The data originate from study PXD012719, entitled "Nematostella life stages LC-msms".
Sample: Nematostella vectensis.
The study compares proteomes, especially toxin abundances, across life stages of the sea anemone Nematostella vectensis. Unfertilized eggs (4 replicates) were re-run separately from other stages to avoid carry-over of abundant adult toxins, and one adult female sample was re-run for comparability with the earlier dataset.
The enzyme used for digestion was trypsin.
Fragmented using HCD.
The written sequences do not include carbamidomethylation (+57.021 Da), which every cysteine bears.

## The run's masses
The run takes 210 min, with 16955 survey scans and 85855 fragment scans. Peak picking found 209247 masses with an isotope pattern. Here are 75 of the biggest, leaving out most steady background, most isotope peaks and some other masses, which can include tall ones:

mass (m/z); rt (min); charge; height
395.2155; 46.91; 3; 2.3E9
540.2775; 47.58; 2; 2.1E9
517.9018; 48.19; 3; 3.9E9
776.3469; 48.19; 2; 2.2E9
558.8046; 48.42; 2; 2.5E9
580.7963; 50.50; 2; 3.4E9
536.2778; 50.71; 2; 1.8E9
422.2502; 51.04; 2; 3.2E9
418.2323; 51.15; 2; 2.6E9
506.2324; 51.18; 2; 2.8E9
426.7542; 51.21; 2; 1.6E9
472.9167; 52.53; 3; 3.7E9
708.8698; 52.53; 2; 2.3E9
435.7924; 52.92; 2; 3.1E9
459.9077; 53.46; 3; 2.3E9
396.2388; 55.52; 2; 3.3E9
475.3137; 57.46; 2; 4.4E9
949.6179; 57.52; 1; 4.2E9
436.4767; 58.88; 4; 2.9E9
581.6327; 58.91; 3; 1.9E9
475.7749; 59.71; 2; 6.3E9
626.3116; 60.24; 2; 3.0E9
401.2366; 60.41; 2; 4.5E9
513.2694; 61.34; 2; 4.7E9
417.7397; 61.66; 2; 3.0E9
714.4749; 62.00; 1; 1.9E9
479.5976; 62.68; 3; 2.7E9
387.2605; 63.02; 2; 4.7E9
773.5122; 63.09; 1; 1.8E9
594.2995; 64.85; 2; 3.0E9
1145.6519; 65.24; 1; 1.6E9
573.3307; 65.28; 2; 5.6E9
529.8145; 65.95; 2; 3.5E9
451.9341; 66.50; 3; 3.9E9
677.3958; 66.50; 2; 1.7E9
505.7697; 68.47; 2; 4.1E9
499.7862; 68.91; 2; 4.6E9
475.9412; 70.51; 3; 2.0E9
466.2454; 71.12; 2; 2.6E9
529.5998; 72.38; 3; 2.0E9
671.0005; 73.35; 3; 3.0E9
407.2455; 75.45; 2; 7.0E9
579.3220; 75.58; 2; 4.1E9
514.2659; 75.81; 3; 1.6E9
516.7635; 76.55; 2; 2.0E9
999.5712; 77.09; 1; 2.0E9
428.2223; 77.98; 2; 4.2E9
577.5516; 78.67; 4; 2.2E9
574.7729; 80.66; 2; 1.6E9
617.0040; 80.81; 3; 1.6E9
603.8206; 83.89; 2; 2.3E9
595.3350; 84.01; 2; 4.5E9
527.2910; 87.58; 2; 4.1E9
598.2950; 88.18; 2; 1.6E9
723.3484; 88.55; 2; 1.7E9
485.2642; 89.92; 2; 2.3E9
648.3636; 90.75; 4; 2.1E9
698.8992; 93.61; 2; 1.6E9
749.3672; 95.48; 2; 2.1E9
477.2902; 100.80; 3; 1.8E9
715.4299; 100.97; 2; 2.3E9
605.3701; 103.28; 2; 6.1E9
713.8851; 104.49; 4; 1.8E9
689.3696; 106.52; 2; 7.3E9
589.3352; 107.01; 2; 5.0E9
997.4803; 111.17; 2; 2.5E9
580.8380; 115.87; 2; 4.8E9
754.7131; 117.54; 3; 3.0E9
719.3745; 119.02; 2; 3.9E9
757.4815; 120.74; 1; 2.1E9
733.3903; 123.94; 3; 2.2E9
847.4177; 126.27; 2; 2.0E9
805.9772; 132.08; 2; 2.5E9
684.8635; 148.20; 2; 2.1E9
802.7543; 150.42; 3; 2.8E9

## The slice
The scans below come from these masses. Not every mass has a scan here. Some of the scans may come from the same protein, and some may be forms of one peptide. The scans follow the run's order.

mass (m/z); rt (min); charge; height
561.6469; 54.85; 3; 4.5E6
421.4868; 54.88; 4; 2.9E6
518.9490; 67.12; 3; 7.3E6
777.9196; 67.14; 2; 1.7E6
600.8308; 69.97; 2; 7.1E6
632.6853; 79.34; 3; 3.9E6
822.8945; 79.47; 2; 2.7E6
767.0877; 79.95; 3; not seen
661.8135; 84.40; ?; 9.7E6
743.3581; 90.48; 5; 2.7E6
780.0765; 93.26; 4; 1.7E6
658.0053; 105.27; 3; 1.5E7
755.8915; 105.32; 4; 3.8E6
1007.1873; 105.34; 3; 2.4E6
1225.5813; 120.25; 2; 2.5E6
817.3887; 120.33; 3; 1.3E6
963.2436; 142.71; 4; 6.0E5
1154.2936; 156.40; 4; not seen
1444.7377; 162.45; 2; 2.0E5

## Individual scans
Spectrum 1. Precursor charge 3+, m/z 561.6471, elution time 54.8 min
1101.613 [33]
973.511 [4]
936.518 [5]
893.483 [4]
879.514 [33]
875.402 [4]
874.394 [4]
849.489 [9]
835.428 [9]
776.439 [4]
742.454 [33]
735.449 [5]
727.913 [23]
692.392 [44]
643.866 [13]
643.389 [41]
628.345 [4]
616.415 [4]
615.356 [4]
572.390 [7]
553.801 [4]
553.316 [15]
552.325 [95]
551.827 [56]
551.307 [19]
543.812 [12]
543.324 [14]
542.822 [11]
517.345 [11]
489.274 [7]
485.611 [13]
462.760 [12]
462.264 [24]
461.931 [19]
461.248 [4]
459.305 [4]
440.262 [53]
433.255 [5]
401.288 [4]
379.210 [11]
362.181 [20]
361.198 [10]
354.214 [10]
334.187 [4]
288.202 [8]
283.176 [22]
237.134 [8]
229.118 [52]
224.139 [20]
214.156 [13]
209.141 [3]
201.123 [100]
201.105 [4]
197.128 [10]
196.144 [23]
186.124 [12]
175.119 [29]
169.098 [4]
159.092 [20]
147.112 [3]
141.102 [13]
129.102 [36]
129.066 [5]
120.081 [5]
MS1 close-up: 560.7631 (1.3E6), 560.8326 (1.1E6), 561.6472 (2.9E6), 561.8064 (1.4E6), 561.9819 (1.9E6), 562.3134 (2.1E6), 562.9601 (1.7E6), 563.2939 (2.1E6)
Plausible peptides:
* DIAPGKPVECVITRK: very high, 99%
Protein: aconitate hydratase (NEMVEDRAFT_v1g179073, A7RKR4)
Peak identities:
a(2) 201.123
b(2) 229.118
y(12) 2+ 692.392
y(1)-H2O 129.102
y(9) 1101.613
y(12) 3+ 13C 462.264
y(13) 2+ 727.913
internal-PGK 283.176
y(12) 3+ 461.931
y(9) 2+ 551.307
y(13) 3+ 485.611
y(11) 2+ 643.866
y(4) 517.345
internal-APGK 354.214
y(10) 2+ 615.356
y(6) 776.439
y(5) 616.415
y(1) 147.112

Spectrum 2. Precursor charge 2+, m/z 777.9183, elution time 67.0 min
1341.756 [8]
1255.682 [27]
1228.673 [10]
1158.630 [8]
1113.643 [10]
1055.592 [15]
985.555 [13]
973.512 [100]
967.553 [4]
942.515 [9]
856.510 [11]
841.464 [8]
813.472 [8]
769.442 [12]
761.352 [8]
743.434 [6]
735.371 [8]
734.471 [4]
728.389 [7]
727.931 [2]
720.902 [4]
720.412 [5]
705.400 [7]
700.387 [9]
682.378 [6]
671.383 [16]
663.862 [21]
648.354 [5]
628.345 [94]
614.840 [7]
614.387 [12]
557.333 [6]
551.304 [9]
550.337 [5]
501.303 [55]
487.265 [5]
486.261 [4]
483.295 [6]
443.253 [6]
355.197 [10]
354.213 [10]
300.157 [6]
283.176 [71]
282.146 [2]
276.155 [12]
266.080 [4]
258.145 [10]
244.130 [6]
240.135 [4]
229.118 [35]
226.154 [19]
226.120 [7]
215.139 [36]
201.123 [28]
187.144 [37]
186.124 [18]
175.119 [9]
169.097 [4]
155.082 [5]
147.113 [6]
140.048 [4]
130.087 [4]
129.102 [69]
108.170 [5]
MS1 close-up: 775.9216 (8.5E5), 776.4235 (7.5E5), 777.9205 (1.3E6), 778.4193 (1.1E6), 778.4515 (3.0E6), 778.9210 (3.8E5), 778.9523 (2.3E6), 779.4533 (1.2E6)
Against scan 1, the neutral mass is about 128.10 Da lighter. Shared peaks include scan 1's b(2). Shifted by that mass, divided by the ion's charge: scan 1's y(6) to 648.354 (y(5) here), y(9) to 973.512 (y(8) here), y(9) 2+ to 487.265 (y(8) 2+ here), y(10) 2+ to 551.304 (y(9) 2+ here), y(12) 2+ to 628.345 (y(11) 2+ here).
Plausible peptides:
* DIAPGKPVECVITR: very high, 99%
Protein: aconitate hydratase (NEMVEDRAFT_v1g179073, A7RKR4)
Peak identities:
y(8) 973.512
y(11) 2+ 628.345
internal-PGK 283.176
b(2) 229.118
a(2) 201.123
y(11) 1255.682
y(12) 2+ 663.862
internal-APGK 354.213
y(9) 2+ 551.304
y(1) 175.119
y(10) 1158.630
internal-APG 226.120
b(3) 300.157
y(5) 648.354
y(8) 2+ 487.265
y(13) 2+ 720.412
b(3)-H2O 282.146

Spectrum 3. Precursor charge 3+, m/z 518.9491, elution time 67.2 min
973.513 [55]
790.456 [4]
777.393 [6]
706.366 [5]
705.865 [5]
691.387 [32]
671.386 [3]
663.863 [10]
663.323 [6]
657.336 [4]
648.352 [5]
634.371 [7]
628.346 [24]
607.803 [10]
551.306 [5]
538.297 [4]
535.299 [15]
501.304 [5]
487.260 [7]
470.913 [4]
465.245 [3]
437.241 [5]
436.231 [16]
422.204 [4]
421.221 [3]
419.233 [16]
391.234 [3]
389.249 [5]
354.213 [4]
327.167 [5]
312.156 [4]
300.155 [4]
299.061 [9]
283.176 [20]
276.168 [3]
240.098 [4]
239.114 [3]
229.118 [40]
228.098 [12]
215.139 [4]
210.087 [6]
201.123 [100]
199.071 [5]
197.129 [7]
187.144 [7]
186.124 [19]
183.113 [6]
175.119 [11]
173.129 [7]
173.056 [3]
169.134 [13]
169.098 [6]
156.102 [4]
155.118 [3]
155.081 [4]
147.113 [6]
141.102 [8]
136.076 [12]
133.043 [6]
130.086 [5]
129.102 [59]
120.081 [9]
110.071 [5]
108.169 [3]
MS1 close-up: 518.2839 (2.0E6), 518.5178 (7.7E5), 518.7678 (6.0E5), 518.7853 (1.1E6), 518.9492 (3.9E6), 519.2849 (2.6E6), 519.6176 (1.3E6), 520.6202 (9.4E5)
Same neutral mass as scan 2, at another charge and at about the same time. Shared peaks include that scan's b(3), y(1), y(5), y(8), y(8) 2+, y(9) 2+, y(11) 2+ and y(12) 2+.
Plausible peptides:
* DIAPGKPVECVITR: very high, 99%
Protein: aconitate hydratase (NEMVEDRAFT_v1g179073, A7RKR4)
Peak identities:
a(2) 201.123
y(8) 973.513
b(2) 229.118
y(11) 2+ 628.346
internal-PGK 283.176
y(3)-H2O 2+ 186.124
y(11) 3+ 419.233
internal-PV-CO 169.134
y(1) 175.119
y(12) 2+ 663.863
internal-AP-CO 141.102
internal-PV 197.129
internal-IT-CO 187.144
y(8) 2+ 487.260
y(6) 777.393
internal-AP 169.098
immonium C(cam) 133.043
y(5) 648.352
y(3) 389.249
y(9) 2+ 551.306
internal-APGK 354.213
internal-IT 215.139
internal-PG 155.081
b(3) 300.155
y(2) 276.168
Likely interfering peptide: GSTVGVVGFGR, 2+, precursor 518.28. Ions: y(4) 436.231, y(5) 535.299, y(6) 634.371, y(7) 691.387, y(8) 790.456

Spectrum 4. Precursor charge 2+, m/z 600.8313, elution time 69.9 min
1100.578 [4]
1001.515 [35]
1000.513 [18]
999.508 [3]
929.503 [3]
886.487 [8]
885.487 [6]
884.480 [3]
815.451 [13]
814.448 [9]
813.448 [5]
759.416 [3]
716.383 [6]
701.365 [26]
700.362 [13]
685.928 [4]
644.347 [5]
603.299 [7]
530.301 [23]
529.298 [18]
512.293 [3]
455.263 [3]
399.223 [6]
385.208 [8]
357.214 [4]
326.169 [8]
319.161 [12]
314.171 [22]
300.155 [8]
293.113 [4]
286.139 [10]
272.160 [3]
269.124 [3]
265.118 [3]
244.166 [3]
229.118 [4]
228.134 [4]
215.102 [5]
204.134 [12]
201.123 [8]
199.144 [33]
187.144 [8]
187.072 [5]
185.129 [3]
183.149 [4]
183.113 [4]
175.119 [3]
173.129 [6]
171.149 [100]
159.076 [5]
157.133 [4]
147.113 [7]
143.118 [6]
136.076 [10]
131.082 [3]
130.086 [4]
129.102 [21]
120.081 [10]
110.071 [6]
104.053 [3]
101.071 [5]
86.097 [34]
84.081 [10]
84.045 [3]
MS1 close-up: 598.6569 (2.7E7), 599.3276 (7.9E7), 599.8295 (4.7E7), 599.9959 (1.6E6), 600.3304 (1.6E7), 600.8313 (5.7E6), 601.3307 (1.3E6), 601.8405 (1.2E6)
Plausible peptides:
* SALNVIHFGSR: high, 90%
Protein: Alpha-N-acetylglucosaminidase (NEMVEDRAFT_v1g89359, A7RQ06)
Peak identities:
immonium L/I 86.097
y(7) 815.451
immonium F 120.081
y(5) 603.299
y(6) 716.383
immonium H 110.071
y(7)-H2O 2+ 399.223
b(2) 159.076
y(1) 175.119
a(3) 244.166
y(8) 929.503
b(3) 272.160
a(2) 131.082

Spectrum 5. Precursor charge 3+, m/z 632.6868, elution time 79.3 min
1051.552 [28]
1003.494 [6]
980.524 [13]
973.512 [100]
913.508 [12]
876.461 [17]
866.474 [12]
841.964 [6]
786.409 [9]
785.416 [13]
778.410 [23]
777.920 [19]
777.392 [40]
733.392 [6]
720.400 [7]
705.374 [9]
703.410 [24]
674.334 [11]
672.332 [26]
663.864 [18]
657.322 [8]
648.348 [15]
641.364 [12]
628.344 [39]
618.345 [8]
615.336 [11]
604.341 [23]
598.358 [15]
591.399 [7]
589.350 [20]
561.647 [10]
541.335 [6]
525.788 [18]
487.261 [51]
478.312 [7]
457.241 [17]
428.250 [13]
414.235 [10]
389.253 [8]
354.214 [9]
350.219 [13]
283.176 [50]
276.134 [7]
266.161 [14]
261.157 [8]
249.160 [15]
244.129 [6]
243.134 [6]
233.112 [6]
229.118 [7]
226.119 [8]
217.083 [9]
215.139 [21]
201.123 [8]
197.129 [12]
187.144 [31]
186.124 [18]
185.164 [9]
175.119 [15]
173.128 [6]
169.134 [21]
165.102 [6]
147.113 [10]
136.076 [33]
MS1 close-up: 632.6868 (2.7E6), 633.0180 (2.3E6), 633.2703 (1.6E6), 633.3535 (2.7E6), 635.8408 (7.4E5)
Compared with scan 3, this peptide measures about 341.21 Da heavier. The peaks in common include that scan's y(1), y(3), y(5), y(6), y(8), y(8) 2+, y(11) 2+ and y(12) 2+. Moved by the same mass: scan 3's b(3) to 641.364 (b(6) here).
Plausible peptides:
* (+43.01)-GLKDIAPGKPVECVITR: moderate, 80%
Protein: aconitate hydratase (NEMVEDRAFT_v1g179073, A7RKR4), if the peptide is right
Peak identities:
y(8) 973.512
y(8) 2+ 487.261
internal-PGK 283.176
y(6) 777.392
y(11) 2+ 628.344
b(8)-NH3 778.410
y(14) 2+ 777.920
a(2) 186.124
y(12) 2+ 663.864
y(7) 876.461
b(4) 457.241
y(1) 175.119
y(5) 648.348
internal-KDIA 428.250
b(6) 641.364
y(15) 3+ 561.647
internal-APGK 354.214
internal-APG 226.119
y(3) 389.253
y(13) 2+ 720.400
y(15) 2+ 841.964

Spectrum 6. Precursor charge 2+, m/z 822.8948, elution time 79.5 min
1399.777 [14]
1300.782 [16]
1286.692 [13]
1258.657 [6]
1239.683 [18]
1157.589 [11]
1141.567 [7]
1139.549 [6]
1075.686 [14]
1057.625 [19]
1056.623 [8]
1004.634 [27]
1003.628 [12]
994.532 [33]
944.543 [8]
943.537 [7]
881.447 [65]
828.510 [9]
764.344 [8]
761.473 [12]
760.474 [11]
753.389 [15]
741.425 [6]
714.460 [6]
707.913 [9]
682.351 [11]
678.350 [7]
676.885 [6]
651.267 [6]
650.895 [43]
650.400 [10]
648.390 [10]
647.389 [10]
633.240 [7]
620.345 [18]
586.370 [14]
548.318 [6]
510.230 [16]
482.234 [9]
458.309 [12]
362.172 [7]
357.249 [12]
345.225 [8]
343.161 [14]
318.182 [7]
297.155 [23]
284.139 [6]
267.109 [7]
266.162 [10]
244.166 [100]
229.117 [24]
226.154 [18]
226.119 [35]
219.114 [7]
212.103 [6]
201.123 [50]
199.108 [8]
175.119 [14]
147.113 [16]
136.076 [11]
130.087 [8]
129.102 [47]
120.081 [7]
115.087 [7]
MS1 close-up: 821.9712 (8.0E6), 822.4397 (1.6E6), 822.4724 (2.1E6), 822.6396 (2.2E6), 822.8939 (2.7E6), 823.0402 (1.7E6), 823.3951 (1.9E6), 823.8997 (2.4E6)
Plausible peptides:
* SSDPTYLGAASSAVYR: very high, 99%
Protein: Alpha-N-acetylglucosaminidase (NEMVEDRAFT_v1g89359, A7RQ06)
Peak identities:
y(9) 881.447
y(10) 994.532
y(7) 753.389
y(1) 175.119
immonium Y 136.076
y(6) 682.351
y(11) 1157.589
b(7) 764.344
y(13) 2+ 678.350
b(6) 651.267

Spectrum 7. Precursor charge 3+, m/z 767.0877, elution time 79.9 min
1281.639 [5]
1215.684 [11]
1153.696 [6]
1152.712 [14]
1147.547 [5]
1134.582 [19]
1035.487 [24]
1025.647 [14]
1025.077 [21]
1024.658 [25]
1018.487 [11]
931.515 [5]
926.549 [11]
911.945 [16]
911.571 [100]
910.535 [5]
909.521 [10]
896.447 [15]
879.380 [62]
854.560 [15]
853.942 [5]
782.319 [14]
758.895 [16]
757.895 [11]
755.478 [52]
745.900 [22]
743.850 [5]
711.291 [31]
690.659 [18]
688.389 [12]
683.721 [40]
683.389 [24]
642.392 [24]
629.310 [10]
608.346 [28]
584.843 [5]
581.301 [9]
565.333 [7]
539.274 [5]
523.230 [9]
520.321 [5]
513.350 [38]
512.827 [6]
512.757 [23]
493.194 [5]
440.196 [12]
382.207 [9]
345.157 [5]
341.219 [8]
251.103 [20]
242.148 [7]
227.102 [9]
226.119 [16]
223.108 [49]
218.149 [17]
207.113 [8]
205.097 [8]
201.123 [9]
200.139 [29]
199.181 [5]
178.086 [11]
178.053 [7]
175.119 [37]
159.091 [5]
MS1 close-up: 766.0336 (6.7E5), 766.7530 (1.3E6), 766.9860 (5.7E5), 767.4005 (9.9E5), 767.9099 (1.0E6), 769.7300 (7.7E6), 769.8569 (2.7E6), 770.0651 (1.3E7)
Plausible peptides:
* YSPENKDALQQLGVIEPIKR with an M+1 precursor: high, 85%
* YSPENKDALQ(+0.98)QLGVIEPIKR: very low, 10%
Protein: J domain-containing protein (NEMVEDRAFT_v1g174406, A7SUB0)
Peak identities, assuming the first:
y(8) 911.571
y(6) 755.478
a(2) 223.108
y(18) 3+ 13C 683.721
y(4) 513.350
y(1) 175.119
y(3)-NH3 2+ 200.139
y(9) 1024.658
y(18) 3+ 683.389
y(5) 642.392
b(2) 251.103
y(7) 854.560
y(10) 1152.712
b(9) 1018.487
y(9) 2+ 512.827

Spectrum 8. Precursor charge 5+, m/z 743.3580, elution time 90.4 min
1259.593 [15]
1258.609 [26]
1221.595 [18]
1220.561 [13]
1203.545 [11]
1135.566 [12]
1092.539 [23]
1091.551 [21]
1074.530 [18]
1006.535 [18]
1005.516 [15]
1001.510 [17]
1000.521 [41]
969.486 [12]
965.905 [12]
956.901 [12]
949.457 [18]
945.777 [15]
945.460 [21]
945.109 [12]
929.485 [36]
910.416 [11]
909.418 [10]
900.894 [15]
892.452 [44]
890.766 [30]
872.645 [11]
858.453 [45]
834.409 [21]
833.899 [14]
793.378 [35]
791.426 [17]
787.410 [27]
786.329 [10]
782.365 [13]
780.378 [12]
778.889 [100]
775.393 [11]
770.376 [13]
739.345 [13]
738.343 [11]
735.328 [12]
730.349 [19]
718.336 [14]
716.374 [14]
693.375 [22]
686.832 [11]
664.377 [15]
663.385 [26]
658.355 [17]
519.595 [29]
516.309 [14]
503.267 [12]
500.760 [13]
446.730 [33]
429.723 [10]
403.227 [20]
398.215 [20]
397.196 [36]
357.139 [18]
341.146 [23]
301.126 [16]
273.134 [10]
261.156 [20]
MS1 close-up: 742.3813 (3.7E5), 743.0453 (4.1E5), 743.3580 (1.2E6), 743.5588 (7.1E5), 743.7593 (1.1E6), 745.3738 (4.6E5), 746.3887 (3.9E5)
Plausible peptides:
* LLEQETAWTHGKEEYPDQPSGDSLAAAEFLHNK with an M+1 precursor: moderate, 80%
* LLEQETAWTHGKEEYPDQ(+0.98)PSGDSLAAAEFLHNK: very low, 5%
Protein: Alpha-N-acetylglucosaminidase (NEMVEDRAFT_v1g89359, A7RQ06)
Peak identities, assuming the first:
y(15) 2+ 778.889
y(7) 858.453
y(9) 1000.521
y(8) 929.485
y(15) 3+ 519.595
y(6) 787.410
internal-PDQ 341.146
y(16)-NH3 2+ 834.409
y(2) 261.156
y(3) 398.215
internal-PSGD 357.139
y(9) 2+ 500.760
y(6)-NH3 770.376
y(7) 2+ 429.723

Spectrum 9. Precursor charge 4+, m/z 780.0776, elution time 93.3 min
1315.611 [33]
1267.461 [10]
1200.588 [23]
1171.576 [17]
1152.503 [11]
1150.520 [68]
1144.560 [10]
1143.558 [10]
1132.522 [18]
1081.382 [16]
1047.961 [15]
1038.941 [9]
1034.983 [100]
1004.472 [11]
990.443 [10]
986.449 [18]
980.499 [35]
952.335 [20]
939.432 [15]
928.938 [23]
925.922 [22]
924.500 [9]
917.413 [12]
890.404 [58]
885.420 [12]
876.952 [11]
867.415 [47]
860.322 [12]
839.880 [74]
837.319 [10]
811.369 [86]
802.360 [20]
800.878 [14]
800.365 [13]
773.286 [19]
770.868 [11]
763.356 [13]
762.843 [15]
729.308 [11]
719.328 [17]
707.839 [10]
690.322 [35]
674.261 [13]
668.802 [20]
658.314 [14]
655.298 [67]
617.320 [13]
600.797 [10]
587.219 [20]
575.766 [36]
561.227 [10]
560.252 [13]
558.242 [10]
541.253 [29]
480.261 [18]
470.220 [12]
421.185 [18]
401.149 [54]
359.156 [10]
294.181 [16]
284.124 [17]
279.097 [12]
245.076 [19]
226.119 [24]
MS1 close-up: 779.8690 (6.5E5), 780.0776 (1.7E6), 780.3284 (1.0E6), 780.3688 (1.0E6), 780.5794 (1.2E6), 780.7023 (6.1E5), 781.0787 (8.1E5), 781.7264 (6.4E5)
Plausible peptides:
* ADPMGDWSYDEATGPSTWPNHFPHCGGK: very high, 99%
Protein: Carbonic anhydrase (A6QR78)
Peak identities:
y(14) 2+ 811.369
y(15) 2+ 839.880
y(10) 1150.520
y(6) 655.298
y(16) 2+ 890.404
internal-DPMG 401.149
y(10) 2+ 575.766
y(14) 3+ 541.253
y(17) 2+ 925.922
y(7) 802.360
y(11) 2+ 668.802
b(6) 587.219
internal-DE 245.076
b(7) 773.286
y(4) 421.185
y(12) 2+ 719.328
b(3) 284.124
y(19) 2+ 1047.961
y(8) 939.432
y(13) 2+ 762.843
internal-PMGDWS 674.261
y(15) 3+ 560.252
y(8) 2+ 470.220
b(8) 860.322
internal-YD 279.097
y(17)-NH3 2+ 917.413
internal-EATG 359.156
b(11) 1267.461
y(5) 558.242
y(18) 2+ 990.443
y(19)-H2O 2+ 1038.941

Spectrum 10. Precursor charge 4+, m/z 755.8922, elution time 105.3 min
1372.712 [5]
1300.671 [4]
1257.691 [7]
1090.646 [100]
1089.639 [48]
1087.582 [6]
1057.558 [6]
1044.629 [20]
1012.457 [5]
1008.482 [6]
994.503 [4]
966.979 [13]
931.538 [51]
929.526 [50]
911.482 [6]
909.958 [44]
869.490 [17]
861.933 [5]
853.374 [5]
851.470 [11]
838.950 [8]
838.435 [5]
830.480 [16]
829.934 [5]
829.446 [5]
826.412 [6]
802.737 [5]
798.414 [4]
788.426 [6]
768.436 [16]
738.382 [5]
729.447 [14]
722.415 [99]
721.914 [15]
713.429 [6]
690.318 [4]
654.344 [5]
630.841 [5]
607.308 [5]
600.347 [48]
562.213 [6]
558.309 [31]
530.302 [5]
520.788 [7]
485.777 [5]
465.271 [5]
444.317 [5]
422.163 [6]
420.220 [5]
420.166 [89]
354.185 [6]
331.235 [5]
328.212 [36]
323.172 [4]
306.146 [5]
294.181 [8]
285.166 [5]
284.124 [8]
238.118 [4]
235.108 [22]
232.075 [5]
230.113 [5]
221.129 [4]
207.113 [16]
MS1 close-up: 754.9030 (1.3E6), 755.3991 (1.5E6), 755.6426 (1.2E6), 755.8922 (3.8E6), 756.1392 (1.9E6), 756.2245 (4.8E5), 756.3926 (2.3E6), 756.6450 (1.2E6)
Plausible peptides:
* KQGMLPLTFANPADYDSIQPEDKLSLK with an M+1 precursor: high, 90%
Protein: aconitate hydratase (NEMVEDRAFT_v1g179073, A7RKR4)
Peak identities:
y(8) 929.526
y(16) 2+ 909.958
b(5) 558.309
b(8) 869.490
b(7) 768.436
y(17) 2+ 966.979
b(8)-H2O 851.470
internal-PAD 284.124
y(11) 1257.691
y(9)-NH3 2+ 520.788
b(10) 1087.582
internal-PADYD 562.213
y(12) 1372.712
y(8) 2+ 465.271

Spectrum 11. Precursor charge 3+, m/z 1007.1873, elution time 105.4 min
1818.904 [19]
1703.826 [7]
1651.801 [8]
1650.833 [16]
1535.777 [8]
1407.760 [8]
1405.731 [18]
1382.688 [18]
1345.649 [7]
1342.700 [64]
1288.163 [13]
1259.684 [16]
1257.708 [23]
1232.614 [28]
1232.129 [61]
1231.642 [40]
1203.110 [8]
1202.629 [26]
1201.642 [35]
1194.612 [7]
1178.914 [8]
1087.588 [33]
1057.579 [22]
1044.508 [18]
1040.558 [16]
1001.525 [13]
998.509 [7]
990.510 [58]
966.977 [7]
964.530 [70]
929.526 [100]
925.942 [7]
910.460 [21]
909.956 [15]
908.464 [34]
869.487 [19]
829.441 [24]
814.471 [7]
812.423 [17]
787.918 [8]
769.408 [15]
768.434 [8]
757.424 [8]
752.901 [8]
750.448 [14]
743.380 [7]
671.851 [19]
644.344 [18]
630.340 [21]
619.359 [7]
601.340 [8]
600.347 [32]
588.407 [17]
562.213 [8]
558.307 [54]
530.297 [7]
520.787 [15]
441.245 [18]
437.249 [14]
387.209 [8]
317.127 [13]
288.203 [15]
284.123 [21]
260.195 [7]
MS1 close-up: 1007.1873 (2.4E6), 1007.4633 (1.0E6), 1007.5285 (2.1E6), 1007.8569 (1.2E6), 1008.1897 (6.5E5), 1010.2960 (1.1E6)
Plausible peptides:
* KQGMLPLTFANPADYDSIQPEDKLSLK: very high, 99%
Protein: aconitate hydratase (NEMVEDRAFT_v1g179073, A7RKR4)
Peak identities:
y(8) 929.526
b(5) 558.307
y(22) 2+ 1231.642
b(11) 1201.642
b(10) 1087.588
y(11) 1257.708
y(9) 1057.579
y(16) 2+ 13C 910.460
internal-PAD 284.123
y(16) 1818.904
b(8) 869.487
y(5) 588.407
y(9)-NH3 1040.558
y(14) 1650.833
y(16) 2+ 909.956
y(9)-NH3 2+ 520.787
b(7)-H2O 750.448
y(23) 2+ 1288.163
prec-NH3 3+ 1001.525
internal-QGM 317.127
b(7) 768.434
y(13) 1535.777
internal-PADYD 562.213
y(2) 260.195
y(17) 2+ 966.977
internal-PLTFA 530.297
y(15)-H2O 1703.826
y(7)-H2O 814.471

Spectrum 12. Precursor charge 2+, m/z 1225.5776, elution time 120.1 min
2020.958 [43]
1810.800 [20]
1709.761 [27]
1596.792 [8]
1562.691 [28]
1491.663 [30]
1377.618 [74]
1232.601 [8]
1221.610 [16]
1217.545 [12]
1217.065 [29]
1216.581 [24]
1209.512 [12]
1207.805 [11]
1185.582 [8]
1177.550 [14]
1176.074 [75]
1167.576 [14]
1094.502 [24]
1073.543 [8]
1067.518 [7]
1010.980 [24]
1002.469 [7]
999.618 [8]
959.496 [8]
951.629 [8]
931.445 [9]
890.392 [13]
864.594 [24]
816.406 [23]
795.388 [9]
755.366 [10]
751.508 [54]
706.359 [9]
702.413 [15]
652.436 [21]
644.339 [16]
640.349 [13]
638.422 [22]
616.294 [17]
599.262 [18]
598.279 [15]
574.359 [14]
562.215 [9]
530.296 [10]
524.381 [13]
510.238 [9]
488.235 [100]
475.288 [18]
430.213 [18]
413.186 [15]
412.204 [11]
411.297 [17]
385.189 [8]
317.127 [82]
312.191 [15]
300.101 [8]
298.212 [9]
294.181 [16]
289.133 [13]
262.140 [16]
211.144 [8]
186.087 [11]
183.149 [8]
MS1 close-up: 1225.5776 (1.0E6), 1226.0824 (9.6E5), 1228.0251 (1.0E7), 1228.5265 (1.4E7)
Plausible peptides:
* QGMLPLTFANPADYDSIQPEDK: very high, 99%
Protein: aconitate hydratase (NEMVEDRAFT_v1g179073, A7RKR4)
Peak identities:
y(4) 488.235
b(3) 317.127
y(12) 1377.618
y(18) 2020.958
y(13) 1491.663
prec-NH3 2+ 1217.065
y(14) 1562.691
y(15) 1709.761
y(18) 2+ 1010.980
y(9) 1094.502
prec-H2O 2+ 1216.581
y(7) 816.406
y(16) 1810.800
y(5)-NH3 599.262
b(4) 430.213
y(5) 616.294
internal-PLTFAN 644.339
internal-PLT-H2O 294.181
y(2) 262.140
y(5)-H2O 598.279
b(4)-NH3 413.186
internal-PLT 312.191
a(3) 289.133
b(6) 640.349
y(10) 1209.512
b(4)-H2O 412.204
b(2) 186.087
internal-PLTFA 530.296
y(8) 931.445
b(5)-NH3 510.238
internal-PADYD 562.215
b(3)-NH3 300.101
internal-LP 211.144
internal-LP-CO 183.149
b(10) 1073.543
b(9) 959.496
y(19) 2+ 1067.518
y(18)-NH3 2+ 1002.469

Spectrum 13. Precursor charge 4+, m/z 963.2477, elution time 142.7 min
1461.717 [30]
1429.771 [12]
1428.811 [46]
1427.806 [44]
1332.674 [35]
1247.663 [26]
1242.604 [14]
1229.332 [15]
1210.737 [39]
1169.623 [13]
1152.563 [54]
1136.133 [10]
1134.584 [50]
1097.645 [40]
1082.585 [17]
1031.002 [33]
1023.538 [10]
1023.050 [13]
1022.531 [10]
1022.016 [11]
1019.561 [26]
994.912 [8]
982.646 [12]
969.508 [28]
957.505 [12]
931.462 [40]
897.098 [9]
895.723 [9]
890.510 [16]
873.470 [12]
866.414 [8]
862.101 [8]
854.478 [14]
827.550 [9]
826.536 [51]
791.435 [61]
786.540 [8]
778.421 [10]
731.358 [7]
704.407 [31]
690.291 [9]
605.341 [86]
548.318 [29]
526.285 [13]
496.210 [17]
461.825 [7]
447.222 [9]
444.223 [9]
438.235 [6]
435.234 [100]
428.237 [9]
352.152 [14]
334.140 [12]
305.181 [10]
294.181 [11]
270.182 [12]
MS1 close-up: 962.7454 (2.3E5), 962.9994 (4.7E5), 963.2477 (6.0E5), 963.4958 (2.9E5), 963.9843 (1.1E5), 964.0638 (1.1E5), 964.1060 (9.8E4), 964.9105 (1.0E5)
Plausible peptides:
* AFCFAHISWSGDQLKIPTPFPTVLDEVSVGIPYR with an M+2 precursor: high, 90%
Protein: Alpha-N-acetylglucosaminidase (NEMVEDRAFT_v1g89359, A7RQ06)
Peak identities:
y(3) 435.234
y(5) 605.341
y(7) 791.435
b(20) 2+ 1152.563
y(10) 1134.584
b(16) 2+ 931.462
y(6) 704.407
y(4) 548.318
y(11) 1247.663
y(9) 1019.561
y(8) 890.510
b(22)-H2O 2+ 1242.604
internal-PTVLD 526.285
internal-VGI 270.182
y(8)-NH3 873.470
y(13)-H2O 1429.771
b(12) 2+ 690.291

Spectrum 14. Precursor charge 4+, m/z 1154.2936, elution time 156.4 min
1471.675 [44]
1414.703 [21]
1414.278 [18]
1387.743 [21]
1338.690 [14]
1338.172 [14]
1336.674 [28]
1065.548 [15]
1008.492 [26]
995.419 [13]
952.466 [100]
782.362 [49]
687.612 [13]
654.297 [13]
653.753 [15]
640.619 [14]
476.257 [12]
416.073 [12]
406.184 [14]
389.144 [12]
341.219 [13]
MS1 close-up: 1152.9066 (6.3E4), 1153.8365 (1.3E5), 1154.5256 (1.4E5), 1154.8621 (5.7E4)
Plausible peptides: no reliable match

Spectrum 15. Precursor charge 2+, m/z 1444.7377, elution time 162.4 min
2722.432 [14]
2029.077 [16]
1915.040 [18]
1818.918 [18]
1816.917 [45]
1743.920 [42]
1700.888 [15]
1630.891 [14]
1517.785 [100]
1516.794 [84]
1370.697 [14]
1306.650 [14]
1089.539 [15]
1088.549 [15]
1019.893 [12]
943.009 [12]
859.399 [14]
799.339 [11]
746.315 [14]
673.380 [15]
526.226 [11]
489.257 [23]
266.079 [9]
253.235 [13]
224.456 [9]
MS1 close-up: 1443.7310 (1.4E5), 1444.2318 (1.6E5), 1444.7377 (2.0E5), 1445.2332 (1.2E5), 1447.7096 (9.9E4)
Plausible peptides:
* EIDWMALNGINLPLAFTGQEAIWQR with an M+2 precursor: moderate, 80%
* EIDWMALN(+0.98)GINLPLAFTGQEAIWQR with an M+1 precursor: very low, 10%
Protein: Alpha-N-acetylglucosaminidase (NEMVEDRAFT_v1g89359, A7RQ06)
Peak identities, assuming the first:
y(13) 13C 1517.785
y(13) 1516.794
y(15) 1743.920
y(3) 489.257
y(9) 1088.549
y(5) 673.380
b(6) 746.315
b(7) 859.399
y(11) 1306.650
b(4)-H2O 526.226

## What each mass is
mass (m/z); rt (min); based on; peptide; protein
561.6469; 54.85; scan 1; DIAPGKPVECVITRK; aconitate hydratase (A7RKR4)
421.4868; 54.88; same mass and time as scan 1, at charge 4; DIAPGKPVECVITRK; aconitate hydratase (A7RKR4)
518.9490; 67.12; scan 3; DIAPGKPVECVITR; aconitate hydratase (A7RKR4)
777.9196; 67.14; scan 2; DIAPGKPVECVITR; aconitate hydratase (A7RKR4)
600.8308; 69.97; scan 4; SALNVIHFGSR; Alpha-N-acetylglucosaminidase (A7RQ06)
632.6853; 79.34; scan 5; (+43.01)-GLKDIAPGKPVECVITR (uncertain); aconitate hydratase (A7RKR4), if the peptide is right
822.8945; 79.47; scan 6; SSDPTYLGAASSAVYR; Alpha-N-acetylglucosaminidase (A7RQ06)
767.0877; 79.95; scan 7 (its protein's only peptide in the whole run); YSPENKDALQQLGVIEPIKR with an M+1 precursor; J domain-containing protein (A7SUB0) (rests on one peptide)
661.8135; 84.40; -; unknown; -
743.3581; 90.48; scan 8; LLEQETAWTHGKEEYPDQPSGDSLAAAEFLHNK with an M+1 precursor (uncertain); Alpha-N-acetylglucosaminidase (A7RQ06)
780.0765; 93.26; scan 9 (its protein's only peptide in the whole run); ADPMGDWSYDEATGPSTWPNHFPHCGGK; Carbonic anhydrase (A6QR78) (rests on one peptide)
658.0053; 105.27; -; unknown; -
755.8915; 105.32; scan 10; KQGMLPLTFANPADYDSIQPEDKLSLK with an M+1 precursor; aconitate hydratase (A7RKR4)
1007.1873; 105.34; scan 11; KQGMLPLTFANPADYDSIQPEDKLSLK; aconitate hydratase (A7RKR4)
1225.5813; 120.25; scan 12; QGMLPLTFANPADYDSIQPEDK; aconitate hydratase (A7RKR4)
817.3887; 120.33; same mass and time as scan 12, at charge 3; QGMLPLTFANPADYDSIQPEDK; aconitate hydratase (A7RKR4)
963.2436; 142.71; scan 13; AFCFAHISWSGDQLKIPTPFPTVLDEVSVGIPYR with an M+2 precursor; Alpha-N-acetylglucosaminidase (A7RQ06)
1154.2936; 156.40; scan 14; unknown; -
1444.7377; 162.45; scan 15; EIDWMALNGINLPLAFTGQEAIWQR with an M+2 precursor (uncertain); Alpha-N-acetylglucosaminidase (A7RQ06)

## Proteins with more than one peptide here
- Scans 1, 2, 3, 10, 11 and 12: 4 peptides of aconitate hydratase (NEMVEDRAFT_v1g179073, A7RKR4). These scans cover residues 604-630 and 634-648 of its 681 residues. Scan 5 may belong here too.
- Scans 4, 6, 8, 13 and 15: 5 peptides of Alpha-N-acetylglucosaminidase (NEMVEDRAFT_v1g89359, A7RQ06). These scans cover residues 33-66, 91-115, 259-274, 525-535 and 638-670 of its 675 residues.